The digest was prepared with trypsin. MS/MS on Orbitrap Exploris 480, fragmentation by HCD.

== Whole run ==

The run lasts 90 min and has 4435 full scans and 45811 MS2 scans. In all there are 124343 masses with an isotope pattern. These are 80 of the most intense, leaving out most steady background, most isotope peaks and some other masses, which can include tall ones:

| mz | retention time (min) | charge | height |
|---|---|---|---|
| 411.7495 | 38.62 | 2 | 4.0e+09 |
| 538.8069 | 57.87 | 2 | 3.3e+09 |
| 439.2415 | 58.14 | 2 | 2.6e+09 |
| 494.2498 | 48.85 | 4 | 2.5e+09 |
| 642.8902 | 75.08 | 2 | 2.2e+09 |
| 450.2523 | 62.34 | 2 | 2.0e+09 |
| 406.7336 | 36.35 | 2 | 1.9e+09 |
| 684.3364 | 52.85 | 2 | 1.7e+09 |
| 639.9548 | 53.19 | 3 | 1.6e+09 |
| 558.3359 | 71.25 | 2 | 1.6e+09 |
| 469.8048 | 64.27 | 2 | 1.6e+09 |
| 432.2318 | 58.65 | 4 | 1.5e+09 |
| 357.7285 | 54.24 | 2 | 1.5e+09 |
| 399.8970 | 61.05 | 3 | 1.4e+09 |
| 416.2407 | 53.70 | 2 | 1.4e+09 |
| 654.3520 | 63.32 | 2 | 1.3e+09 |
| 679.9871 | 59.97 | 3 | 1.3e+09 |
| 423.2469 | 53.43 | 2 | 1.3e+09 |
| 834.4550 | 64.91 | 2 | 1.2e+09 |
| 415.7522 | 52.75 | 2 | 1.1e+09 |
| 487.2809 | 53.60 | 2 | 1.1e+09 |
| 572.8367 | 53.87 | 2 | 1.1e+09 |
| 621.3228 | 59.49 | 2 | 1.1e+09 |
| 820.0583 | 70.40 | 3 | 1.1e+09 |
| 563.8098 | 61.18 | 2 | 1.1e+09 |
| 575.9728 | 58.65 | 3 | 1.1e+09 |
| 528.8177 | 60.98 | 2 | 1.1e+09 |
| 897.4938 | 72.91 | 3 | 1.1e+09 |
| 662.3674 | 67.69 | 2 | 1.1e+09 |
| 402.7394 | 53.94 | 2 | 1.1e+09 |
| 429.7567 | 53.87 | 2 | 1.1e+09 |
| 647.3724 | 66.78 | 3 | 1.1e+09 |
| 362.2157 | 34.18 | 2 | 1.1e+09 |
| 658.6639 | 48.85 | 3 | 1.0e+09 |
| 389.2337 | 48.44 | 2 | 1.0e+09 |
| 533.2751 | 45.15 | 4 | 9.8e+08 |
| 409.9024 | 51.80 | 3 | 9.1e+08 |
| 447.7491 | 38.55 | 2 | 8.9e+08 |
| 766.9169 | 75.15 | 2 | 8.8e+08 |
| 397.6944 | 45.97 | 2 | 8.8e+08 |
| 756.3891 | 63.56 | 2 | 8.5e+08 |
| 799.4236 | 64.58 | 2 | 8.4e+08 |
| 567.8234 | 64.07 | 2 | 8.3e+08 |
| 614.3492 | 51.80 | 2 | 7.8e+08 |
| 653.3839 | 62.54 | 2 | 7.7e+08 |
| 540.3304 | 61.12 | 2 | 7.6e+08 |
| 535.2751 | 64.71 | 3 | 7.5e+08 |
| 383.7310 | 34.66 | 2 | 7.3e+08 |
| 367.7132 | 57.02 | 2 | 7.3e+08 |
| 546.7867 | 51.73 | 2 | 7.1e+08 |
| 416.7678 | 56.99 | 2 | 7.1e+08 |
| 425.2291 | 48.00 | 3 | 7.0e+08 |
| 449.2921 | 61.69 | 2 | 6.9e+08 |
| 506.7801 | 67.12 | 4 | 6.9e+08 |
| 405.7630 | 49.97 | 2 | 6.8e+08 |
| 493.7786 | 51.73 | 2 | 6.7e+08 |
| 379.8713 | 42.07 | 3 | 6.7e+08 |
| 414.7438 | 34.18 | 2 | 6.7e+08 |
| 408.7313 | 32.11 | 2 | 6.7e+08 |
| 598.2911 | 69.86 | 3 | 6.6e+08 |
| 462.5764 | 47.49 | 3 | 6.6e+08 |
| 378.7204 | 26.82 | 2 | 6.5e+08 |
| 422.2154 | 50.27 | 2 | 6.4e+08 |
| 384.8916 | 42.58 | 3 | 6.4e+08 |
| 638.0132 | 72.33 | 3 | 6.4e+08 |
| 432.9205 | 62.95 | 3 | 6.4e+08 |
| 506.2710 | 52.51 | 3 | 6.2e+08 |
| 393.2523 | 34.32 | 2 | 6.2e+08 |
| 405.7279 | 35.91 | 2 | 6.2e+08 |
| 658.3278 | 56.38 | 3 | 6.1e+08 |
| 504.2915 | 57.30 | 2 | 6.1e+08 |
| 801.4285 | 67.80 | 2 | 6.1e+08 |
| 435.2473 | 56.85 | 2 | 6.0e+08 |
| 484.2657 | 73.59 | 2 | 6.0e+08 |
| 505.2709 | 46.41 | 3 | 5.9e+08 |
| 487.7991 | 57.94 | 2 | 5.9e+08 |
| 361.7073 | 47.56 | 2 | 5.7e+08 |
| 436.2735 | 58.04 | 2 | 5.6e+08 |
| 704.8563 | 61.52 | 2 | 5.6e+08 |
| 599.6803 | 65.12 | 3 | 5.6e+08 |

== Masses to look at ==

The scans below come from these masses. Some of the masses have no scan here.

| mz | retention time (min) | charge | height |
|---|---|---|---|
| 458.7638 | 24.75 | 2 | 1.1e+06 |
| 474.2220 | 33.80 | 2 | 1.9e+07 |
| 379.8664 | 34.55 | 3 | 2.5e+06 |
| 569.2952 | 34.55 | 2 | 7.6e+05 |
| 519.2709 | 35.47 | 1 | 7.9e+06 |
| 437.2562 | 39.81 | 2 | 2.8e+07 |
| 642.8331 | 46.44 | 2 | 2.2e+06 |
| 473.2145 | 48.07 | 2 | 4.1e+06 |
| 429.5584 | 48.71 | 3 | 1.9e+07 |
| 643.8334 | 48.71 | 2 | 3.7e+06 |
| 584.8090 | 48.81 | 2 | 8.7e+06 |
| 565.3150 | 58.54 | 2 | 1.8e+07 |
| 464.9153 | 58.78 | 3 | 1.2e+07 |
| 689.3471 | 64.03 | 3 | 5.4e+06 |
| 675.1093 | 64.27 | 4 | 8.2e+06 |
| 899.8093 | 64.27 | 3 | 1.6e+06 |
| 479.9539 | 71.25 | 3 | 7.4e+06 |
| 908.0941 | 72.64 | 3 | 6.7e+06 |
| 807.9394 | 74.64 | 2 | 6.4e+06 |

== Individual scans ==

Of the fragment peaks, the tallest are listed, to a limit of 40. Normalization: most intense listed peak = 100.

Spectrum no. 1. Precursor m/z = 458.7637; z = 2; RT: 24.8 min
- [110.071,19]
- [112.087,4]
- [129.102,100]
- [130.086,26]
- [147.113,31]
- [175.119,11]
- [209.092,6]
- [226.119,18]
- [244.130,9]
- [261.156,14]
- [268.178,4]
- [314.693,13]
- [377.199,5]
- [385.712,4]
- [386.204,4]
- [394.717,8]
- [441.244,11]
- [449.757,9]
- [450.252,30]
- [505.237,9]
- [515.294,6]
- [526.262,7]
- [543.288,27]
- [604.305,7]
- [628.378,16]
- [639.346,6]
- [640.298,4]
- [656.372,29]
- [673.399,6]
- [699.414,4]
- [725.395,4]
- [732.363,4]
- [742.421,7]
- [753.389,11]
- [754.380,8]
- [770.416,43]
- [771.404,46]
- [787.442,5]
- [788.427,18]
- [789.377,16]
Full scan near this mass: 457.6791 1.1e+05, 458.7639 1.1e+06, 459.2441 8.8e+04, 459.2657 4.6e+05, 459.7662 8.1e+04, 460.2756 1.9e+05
Fragment matches: 147.113: y1 +K, 261.156: y2 +N, 788.427: y6, 394.717: y6++, 543.288: b4, 656.372: b5 +L, 770.416: b6 +N, 385.712: b6++, 129.102: y1-H2O, 130.086: y1-NH3, 244.130: y2-NH3, 771.404: y6-NH3, 386.204: y6-NH3++, 268.178: b2-NH3, 526.262: b4-NH3, 639.346: b5-NH3, 753.389: b6-NH3, 377.199: b6-NH3++, 515.294: a4, 628.378: a5, 742.421: a6, 449.757: prec-H2O++, 450.252: prec-NH3++, 112.087: imm. R-NH3
Leading candidate: KREELNK (weak); alternatively KREEINK (weak)
Leucine and isoleucine cannot be told apart here.

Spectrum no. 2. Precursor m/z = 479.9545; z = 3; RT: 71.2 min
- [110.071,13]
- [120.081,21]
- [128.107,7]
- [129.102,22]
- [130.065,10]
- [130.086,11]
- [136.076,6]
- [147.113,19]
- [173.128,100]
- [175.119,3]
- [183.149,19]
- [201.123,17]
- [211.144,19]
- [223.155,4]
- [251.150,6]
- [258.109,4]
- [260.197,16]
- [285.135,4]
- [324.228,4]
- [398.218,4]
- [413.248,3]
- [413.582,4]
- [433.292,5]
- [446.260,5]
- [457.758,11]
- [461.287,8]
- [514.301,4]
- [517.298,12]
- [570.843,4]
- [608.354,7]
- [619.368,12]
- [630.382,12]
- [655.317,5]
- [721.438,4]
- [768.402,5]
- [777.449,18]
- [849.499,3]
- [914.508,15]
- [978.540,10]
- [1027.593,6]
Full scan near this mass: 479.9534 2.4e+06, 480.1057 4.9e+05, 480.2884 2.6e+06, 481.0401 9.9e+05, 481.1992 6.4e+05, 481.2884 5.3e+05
Fragment matches: 147.113: y1 +K, 260.197: y2 +I, 446.260: y4 +GE, 517.298: y5 +A, 630.382: y6 +L, 777.449: y7 +F, 914.508: y8 +H, 457.758: y8++, 1027.593: y9 +L, 514.301: y9++, 570.843: y10++ +L, 619.368: y11++ +P, 413.248: y11+++, 201.123: b2 +TV, 129.102: y1-H2O, 130.086: y1-NH3, 173.128: a2, 183.149: int PL-CO, 211.144: int PL, 223.155: int LH-CO, 251.150: int LH, 258.109: int AGE, 285.135: int HF, 324.228: int PLL, 398.218: int LHF, 461.287: int PLLH, 608.354: int PLLHF, 721.438: int PLLHFL, 110.071: imm. H, 120.081: imm. F, 413.582: y11+++ M+1
Leading candidate: TVPLLHFLAGEIK (very strong)

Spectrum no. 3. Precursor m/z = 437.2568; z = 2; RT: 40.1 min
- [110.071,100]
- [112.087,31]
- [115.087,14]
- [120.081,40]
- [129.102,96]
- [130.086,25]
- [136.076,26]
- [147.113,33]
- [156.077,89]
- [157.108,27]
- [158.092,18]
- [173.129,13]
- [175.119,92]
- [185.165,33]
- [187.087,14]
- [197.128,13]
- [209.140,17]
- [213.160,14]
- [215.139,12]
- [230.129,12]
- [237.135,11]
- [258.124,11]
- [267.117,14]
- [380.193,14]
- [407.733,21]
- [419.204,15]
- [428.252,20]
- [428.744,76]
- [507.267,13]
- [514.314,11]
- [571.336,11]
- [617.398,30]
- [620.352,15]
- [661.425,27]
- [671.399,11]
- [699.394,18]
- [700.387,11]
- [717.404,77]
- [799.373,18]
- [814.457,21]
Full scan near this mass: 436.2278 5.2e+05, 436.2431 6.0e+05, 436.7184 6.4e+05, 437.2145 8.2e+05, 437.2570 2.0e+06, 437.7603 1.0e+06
Fragment matches: 175.119: y1 +R, 507.267: y4 +FGQ, 620.352: y5 +L, 717.404: y6 +P, 514.314: b4, 571.336: b5 +G, 699.394: b6 +Q, 157.108: y1-H2O, 158.092: y1-NH3, 237.135: b2-NH3, 671.399: a6, 428.252: prec-H2O++, 428.744: prec-NH3++, 112.087: imm. R-NH3, 120.081: imm. F
Leading candidate: RPLFGQR (very strong)

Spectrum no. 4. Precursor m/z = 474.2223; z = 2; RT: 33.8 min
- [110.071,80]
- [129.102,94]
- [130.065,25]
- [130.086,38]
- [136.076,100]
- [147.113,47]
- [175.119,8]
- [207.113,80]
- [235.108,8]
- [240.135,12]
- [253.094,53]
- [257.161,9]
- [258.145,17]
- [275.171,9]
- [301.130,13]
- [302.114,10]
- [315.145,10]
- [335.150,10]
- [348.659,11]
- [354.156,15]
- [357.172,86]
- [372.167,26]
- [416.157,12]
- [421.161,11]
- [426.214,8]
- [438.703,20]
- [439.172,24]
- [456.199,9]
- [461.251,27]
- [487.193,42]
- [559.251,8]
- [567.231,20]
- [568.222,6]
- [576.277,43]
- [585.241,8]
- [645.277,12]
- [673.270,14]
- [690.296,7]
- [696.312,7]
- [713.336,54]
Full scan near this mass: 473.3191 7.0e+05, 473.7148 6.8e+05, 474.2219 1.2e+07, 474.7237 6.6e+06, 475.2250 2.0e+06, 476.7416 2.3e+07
Fragment matches: 147.113: y1 +K, 275.171: y2 +Q, 461.251: y3 +W, 576.277: y4 +D, 713.336: y5 +H, 357.172: y5++, 438.703: y6++ +Y, 235.108: b2 +AY, 372.167: b3 +H, 487.193: b4 +D, 673.270: b5 +W, 129.102: y1-H2O, 130.086: y1-NH3, 257.161: y2-H2O, 258.145: y2-NH3, 559.251: y4-NH3, 696.312: y5-NH3, 348.659: y5-NH3++, 354.156: b3-H2O, 207.113: a2, 645.277: a5, 253.094: int HD, 301.130: int YH, 302.114: int DW, 315.145: int WQ, 416.157: int YHD, 439.172: int HDW, 567.231: int HDWQ, 110.071: imm. H, 136.076: imm. Y
Leading candidate: AYHDWQK (very strong)

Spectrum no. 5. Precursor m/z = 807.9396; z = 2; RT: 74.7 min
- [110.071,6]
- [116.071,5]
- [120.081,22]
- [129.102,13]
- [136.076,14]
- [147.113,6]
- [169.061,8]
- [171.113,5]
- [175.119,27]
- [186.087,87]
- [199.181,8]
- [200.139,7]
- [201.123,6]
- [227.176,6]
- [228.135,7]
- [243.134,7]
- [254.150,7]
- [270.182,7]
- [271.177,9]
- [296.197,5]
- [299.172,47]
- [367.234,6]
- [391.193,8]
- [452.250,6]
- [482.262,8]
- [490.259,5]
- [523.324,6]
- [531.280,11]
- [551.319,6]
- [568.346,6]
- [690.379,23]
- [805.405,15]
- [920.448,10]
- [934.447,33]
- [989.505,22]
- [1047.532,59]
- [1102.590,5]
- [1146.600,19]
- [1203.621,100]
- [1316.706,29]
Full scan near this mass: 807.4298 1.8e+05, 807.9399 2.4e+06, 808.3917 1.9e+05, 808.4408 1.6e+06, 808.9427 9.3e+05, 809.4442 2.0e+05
Fragment matches: 175.119: y1 +R, 391.193: y3 +TD, 490.259: y4 +V, 690.379: y6 +SL, 805.405: y7 +D, 934.447: y8 +E, 1047.532: y9 +I, 1146.600: y10 +V, 1203.621: y11 +G, 1316.706: y12 +I, 186.087: b2 +AN, 299.172: b3 +I, 568.346: b6 +IGV, 169.061: b2-NH3, 452.250: b5-NH3, 551.319: b6-NH3, 271.177: a3, 171.113: int IG, 199.181: int II-CO, 200.139: int NI-CO, 201.123: int SL, 227.176: int II, 228.135: int NI, 243.134: int IE, 270.182: int IGV
Leading candidate: ANIIGVIEDSLVTDR (very strong)

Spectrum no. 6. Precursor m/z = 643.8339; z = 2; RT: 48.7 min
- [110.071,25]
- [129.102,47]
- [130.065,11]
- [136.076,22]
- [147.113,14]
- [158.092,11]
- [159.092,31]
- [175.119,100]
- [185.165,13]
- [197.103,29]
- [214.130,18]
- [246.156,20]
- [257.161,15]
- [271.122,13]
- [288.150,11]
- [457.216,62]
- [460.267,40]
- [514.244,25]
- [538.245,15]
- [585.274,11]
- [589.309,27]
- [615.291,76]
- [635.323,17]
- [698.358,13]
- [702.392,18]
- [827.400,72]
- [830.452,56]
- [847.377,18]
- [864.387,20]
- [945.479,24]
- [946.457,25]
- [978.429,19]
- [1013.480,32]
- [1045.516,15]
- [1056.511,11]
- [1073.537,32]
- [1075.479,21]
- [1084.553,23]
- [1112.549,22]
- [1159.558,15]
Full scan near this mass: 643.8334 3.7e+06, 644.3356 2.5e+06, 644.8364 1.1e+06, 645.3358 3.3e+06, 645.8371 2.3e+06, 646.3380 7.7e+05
Fragment matches: 175.119: y1 +R, 460.267: y3 +WV, 589.309: y4 +E, 702.392: y5 +I, 830.452: y6 +Q, 945.479: y7 +D, 1073.537: y8 +Q, 214.130: b2 +GR, 457.216: b4 +QD, 585.274: b5 +Q, 698.358: b6 +I, 827.400: b7 +E, 1013.480: b8 +W, 1112.549: b9 +V, 158.092: y1-NH3, 257.161: y2-NH3, 1056.511: y8-NH3, 197.103: b2-NH3, 1084.553: a9, 635.323: prec-NH3++, 159.092: imm. W
Leading candidate: GRQDQIEWVR (very strong)

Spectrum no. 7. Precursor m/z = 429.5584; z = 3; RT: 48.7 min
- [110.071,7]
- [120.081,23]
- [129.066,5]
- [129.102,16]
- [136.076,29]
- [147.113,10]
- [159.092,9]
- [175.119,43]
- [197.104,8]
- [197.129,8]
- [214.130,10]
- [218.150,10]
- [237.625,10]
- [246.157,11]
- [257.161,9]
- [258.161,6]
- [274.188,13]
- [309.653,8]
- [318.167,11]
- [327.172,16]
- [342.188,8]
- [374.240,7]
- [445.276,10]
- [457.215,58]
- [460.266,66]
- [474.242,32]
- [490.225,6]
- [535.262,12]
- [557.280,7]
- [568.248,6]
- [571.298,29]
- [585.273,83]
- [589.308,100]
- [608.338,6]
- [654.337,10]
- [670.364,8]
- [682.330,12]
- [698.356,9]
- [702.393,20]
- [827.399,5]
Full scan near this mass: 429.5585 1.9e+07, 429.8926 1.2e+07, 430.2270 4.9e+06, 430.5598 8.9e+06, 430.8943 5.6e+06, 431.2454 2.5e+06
The same neutral mass as scan 6, at another charge and at about the same time. The peaks in common include scan 6's b4, b5, b6, b7, y1, y3, y4 and y5.
Fragment matches: 175.119: y1 +R, 274.188: y2 +V, 460.266: y3 +W, 589.308: y4 +E, 702.393: y5 +I, 214.130: b2 +GR, 342.188: b3 +Q, 457.215: b4 +D, 585.273: b5 +Q, 698.356: b6 +I, 827.399: b7 +E, 257.161: y2-NH3, 571.298: y4-H2O, 197.104: b2-NH3, 568.248: b5-NH3, 557.280: a5, 670.364: a6, 159.092: imm. W
Leading candidate: GRQDQIEWVR (very strong)

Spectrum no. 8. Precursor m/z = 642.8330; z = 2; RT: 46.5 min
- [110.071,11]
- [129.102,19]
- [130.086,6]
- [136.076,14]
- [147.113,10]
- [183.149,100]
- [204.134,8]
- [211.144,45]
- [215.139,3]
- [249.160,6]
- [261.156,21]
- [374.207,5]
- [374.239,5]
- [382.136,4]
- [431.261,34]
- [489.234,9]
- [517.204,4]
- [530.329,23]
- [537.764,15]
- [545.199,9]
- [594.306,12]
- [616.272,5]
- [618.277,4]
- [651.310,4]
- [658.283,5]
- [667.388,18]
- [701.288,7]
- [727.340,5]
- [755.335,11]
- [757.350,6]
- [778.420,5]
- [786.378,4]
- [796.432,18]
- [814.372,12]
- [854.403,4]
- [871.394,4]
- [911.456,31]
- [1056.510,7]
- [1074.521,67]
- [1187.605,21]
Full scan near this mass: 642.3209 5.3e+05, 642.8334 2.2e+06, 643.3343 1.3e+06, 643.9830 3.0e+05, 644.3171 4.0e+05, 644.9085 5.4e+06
Fragment matches: 147.113: y1 +K, 204.134: y2 +G, 261.156: y3 +G, 374.239: y4 +L, 431.261: y5 +G, 530.329: y6 +V, 667.388: y7 +H, 796.432: y8 +E, 911.456: y9 +D, 1074.521: y10 +Y, 537.764: y10++, 1187.605: y11 +L, 594.306: y11++, 211.144: b2 +PL, 374.207: b3 +Y, 489.234: b4 +D, 618.277: b5 +E, 755.335: b6 +H, 854.403: b7 +V, 129.102: y1-H2O, 130.086: y1-NH3, 778.420: y8-H2O, 1056.510: y10-H2O, 183.149: a2, 727.340: a6, 382.136: int DEH, 545.199: int YDEH, 110.071: imm. H, 136.076: imm. Y
Leading candidate: PLYDEHVGLGGK (very strong)

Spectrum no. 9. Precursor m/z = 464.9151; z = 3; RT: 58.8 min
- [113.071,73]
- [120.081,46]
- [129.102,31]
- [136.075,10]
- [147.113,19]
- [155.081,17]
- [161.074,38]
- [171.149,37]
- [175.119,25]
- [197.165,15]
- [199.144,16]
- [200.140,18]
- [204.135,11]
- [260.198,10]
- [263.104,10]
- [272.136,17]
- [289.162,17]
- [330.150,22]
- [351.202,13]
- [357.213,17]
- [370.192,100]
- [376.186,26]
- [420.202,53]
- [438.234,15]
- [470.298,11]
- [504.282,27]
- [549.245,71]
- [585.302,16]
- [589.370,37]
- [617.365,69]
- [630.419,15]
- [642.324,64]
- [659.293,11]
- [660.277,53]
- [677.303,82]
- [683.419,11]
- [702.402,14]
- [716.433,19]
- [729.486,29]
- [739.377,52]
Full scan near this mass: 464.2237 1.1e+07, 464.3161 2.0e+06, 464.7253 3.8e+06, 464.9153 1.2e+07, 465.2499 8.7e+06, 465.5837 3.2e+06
Fragment matches: 175.119: y1 +R, 289.162: y2 +N, 420.202: y3 +M, 549.245: y4 +E, 677.303: y5 +Q, 357.213: b3 +KLD, 504.282: b4 +F, 617.365: b5 +L, 716.433: b6 +V, 272.136: y2-NH3, 659.293: y5-H2O, 660.277: y5-NH3, 330.150: y5-H2O++, 589.370: a5, 263.104: int DF, 376.186: int LDF, 120.081: imm. F
Leading candidate: KLDFLVQEMNR (very strong)

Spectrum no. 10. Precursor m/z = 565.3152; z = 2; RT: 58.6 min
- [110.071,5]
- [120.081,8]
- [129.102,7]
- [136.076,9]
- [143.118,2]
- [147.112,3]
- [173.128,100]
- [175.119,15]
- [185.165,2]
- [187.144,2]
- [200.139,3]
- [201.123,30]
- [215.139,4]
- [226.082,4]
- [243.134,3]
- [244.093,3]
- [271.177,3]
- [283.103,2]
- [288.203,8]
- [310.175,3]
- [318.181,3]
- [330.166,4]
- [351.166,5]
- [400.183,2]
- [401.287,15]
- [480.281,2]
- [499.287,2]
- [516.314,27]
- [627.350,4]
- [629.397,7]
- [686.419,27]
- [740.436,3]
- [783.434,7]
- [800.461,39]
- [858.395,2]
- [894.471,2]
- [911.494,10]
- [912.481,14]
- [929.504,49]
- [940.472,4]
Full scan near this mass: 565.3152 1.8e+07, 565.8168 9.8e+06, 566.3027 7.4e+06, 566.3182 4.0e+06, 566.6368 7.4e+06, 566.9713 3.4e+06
Fragment matches: 175.119: y1 +R, 288.203: y2 +I, 401.287: y3 +I, 516.314: y4 +D, 629.397: y5 +I, 686.419: y6 +G, 800.461: y7 +N, 929.504: y8 +E, 201.123: b2 +SL, 330.166: b3 +E, 271.177: y2-NH3, 499.287: y4-NH3, 783.434: y7-NH3, 911.494: y8-H2O, 912.481: y8-NH3, 173.128: a2, 215.139: int LE-CO, 226.082: int EN-H2O, 243.134: int LE, 244.093: int EN, 400.183: int NGID
Leading candidate: SLENGIDIIR (very strong)

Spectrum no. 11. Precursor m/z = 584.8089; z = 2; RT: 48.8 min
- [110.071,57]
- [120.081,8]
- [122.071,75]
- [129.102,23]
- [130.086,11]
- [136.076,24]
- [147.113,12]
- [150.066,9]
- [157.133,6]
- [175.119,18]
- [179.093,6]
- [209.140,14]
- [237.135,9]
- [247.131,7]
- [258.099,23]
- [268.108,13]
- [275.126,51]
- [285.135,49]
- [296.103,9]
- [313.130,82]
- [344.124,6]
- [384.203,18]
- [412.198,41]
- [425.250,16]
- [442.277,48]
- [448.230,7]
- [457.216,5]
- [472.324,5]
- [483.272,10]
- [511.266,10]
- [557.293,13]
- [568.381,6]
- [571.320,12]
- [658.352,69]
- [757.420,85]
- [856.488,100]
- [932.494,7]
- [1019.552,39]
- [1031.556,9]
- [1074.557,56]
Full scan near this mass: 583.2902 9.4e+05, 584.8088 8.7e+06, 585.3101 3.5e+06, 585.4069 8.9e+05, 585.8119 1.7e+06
Fragment matches: nothing assigned
Leading candidate: unassigned

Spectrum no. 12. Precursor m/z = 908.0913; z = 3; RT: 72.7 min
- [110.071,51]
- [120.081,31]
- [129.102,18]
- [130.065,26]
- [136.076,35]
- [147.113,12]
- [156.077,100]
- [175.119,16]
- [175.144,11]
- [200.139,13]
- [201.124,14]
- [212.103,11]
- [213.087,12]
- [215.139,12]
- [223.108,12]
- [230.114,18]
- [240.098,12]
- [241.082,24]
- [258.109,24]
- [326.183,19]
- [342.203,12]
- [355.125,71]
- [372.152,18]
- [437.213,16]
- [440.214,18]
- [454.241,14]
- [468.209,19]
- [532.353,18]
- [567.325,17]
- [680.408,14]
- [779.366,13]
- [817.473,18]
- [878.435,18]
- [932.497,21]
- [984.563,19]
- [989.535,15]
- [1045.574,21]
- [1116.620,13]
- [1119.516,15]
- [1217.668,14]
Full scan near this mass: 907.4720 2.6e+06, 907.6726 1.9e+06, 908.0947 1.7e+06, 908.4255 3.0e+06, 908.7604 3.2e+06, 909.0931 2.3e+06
Fragment matches: 156.077: y1 +H, 326.183: y3 +GI, 454.241: y4 +Q, 567.325: y5 +I, 680.408: y6 +L, 817.473: y7 +H, 932.497: y8 +D, 1045.574: y9 +L, 1116.620: y10 +A, 1217.668: y11 +T, 1119.516: y20++, 258.109: b2 +QE, 372.152: b3 +N, 437.213: y4-NH3, 240.098: b2-H2O, 241.082: b2-NH3, 355.125: b3-NH3, 468.209: b4-NH3, 230.114: a2, 201.124: int LS, 110.071: imm. H
Leading candidate: QENLSDASLEEC(+57.02)ETALDHLIQGIH (very strong)

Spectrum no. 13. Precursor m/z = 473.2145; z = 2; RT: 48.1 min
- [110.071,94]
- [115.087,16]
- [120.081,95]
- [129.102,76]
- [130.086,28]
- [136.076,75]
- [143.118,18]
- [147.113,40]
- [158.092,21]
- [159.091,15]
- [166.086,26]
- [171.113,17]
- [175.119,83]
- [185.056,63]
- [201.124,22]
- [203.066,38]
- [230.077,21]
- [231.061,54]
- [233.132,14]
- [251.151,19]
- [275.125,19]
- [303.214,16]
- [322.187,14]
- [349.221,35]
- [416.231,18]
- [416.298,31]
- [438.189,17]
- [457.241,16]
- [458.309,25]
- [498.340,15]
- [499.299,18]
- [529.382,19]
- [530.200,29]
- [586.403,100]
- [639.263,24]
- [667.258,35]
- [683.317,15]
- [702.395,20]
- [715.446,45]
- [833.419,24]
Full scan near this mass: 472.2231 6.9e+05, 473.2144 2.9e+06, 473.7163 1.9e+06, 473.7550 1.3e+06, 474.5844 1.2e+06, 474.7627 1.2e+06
Fragment matches: nothing assigned
Leading candidate: no reliable match

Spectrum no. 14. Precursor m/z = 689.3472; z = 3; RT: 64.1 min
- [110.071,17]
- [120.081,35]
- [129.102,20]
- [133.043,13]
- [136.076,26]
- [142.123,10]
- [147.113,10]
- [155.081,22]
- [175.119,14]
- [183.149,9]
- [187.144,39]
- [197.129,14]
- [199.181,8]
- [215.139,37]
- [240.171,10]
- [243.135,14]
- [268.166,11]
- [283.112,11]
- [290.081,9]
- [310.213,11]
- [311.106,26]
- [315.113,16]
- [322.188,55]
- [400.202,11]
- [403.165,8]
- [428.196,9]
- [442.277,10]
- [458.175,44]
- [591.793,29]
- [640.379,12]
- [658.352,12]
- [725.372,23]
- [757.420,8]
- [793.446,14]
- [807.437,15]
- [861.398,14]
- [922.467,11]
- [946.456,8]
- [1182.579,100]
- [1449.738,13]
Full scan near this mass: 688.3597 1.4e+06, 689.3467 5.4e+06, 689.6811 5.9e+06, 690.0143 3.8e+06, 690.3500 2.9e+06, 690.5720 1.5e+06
Fragment matches: 175.119: y1 +R, 322.188: y2 +F, 807.437: y6, 922.467: y7 +D, 1182.579: y9 +PY, 591.793: y9++, 1449.738: y12 +PGI, 725.372: y12++, 215.139: b2 +LT, 946.456: b16++, 861.398: y14-NH3++, 197.129: b2-H2O, 310.213: b3-H2O, 187.144: a2, 155.081: int PG, 243.135: int IE, 268.166: int PGI, 290.081: int EC(+57.02), 315.113: int C(+57.02)PG, 403.165: int IEC(+57.02), 428.196: int C(+57.02)PGI, 120.081: imm. F, 133.043: imm. C(cam), 136.076: imm. Y
Leading candidate: LTIEC(+57.02)PGIPYDKIEDFR (strong)

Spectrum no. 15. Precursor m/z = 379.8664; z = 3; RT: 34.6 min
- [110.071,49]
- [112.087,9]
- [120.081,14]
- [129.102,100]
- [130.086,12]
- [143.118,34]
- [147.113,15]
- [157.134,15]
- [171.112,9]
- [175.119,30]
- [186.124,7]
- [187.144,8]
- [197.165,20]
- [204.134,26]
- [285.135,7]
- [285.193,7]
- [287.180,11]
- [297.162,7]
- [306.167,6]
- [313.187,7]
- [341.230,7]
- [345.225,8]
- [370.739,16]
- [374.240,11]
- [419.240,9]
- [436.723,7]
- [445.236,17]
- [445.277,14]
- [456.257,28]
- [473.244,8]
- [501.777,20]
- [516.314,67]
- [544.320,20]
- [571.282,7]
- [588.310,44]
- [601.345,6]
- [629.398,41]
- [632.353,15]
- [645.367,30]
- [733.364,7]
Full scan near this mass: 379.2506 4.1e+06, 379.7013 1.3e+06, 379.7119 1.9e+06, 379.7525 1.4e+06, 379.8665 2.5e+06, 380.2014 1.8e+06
Fragment matches: 175.119: y1 +R, 341.230: b3 +ALR, 601.345: b5 +PY, 473.244: y4-CH4SO, 733.364: y6-CH4SO, 157.134: a2, 112.087: imm. R-NH3
Leading candidate: ALRPYSQM(+15.99)R (strong)

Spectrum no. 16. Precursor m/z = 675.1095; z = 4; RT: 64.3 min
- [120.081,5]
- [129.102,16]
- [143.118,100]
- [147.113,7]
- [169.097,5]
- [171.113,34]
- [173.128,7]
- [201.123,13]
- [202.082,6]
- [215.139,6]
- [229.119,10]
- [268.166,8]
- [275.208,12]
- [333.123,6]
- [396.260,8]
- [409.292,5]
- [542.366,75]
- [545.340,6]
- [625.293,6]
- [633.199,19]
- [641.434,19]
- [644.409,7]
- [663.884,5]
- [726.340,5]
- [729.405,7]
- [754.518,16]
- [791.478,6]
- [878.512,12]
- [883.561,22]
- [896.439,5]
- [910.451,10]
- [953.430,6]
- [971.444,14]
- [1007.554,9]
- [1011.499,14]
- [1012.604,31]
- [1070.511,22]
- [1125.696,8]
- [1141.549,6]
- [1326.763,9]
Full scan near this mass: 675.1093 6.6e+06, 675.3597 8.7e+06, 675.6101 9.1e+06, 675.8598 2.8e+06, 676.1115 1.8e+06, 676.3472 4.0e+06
Fragment matches: 147.113: y1 +K, 275.208: y2 +K, 542.366: y5 +PAV, 641.434: y6 +V, 754.518: y7 +L, 883.561: y8 +E, 1012.604: y9 +E, 1125.696: y10 +L, 1326.763: y12 +SN, 663.884: y12++, 729.405: y13++ +M, 171.113: b2 +AV, 896.439: b9, 1141.549: b12 +STG, 129.102: y1-H2O, 143.118: a2, 169.097: int PA, 173.128: int VT-CO, 201.123: int VT, 202.082: int SN, 268.166: int VPA, 333.123: int MSN, 396.260: int PAVK
Leading candidate: AVTVTHADTSTGVMSNLEELVPAVKK (very strong)

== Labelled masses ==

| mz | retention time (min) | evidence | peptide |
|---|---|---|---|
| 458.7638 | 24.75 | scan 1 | KREELNK (I or L uncertain) |
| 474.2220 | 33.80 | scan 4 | AYHDWQK |
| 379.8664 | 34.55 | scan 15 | ALRPYSQM(+15.99)R |
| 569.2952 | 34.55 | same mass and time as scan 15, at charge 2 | ALRPYSQM(+15.99)R |
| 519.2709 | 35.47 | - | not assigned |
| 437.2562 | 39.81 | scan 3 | RPLFGQR |
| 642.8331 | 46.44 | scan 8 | PLYDEHVGLGGK |
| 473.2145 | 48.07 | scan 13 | not assigned |
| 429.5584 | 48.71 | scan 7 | GRQDQIEWVR |
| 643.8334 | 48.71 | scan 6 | GRQDQIEWVR |
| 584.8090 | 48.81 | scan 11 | not assigned |
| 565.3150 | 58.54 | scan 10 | SLENGIDIIR |
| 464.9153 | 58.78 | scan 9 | KLDFLVQEMNR |
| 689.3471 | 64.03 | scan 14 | LTIEC(+57.02)PGIPYDKIEDFR |
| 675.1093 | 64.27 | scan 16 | AVTVTHADTSTGVMSNLEELVPAVKK |
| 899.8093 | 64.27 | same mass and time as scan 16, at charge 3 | AVTVTHADTSTGVMSNLEELVPAVKK |
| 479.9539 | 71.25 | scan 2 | TVPLLHFLAGEIK |
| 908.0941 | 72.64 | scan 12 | QENLSDASLEEC(+57.02)ETALDHLIQGIH |
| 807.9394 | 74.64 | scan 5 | ANIIGVIEDSLVTDR |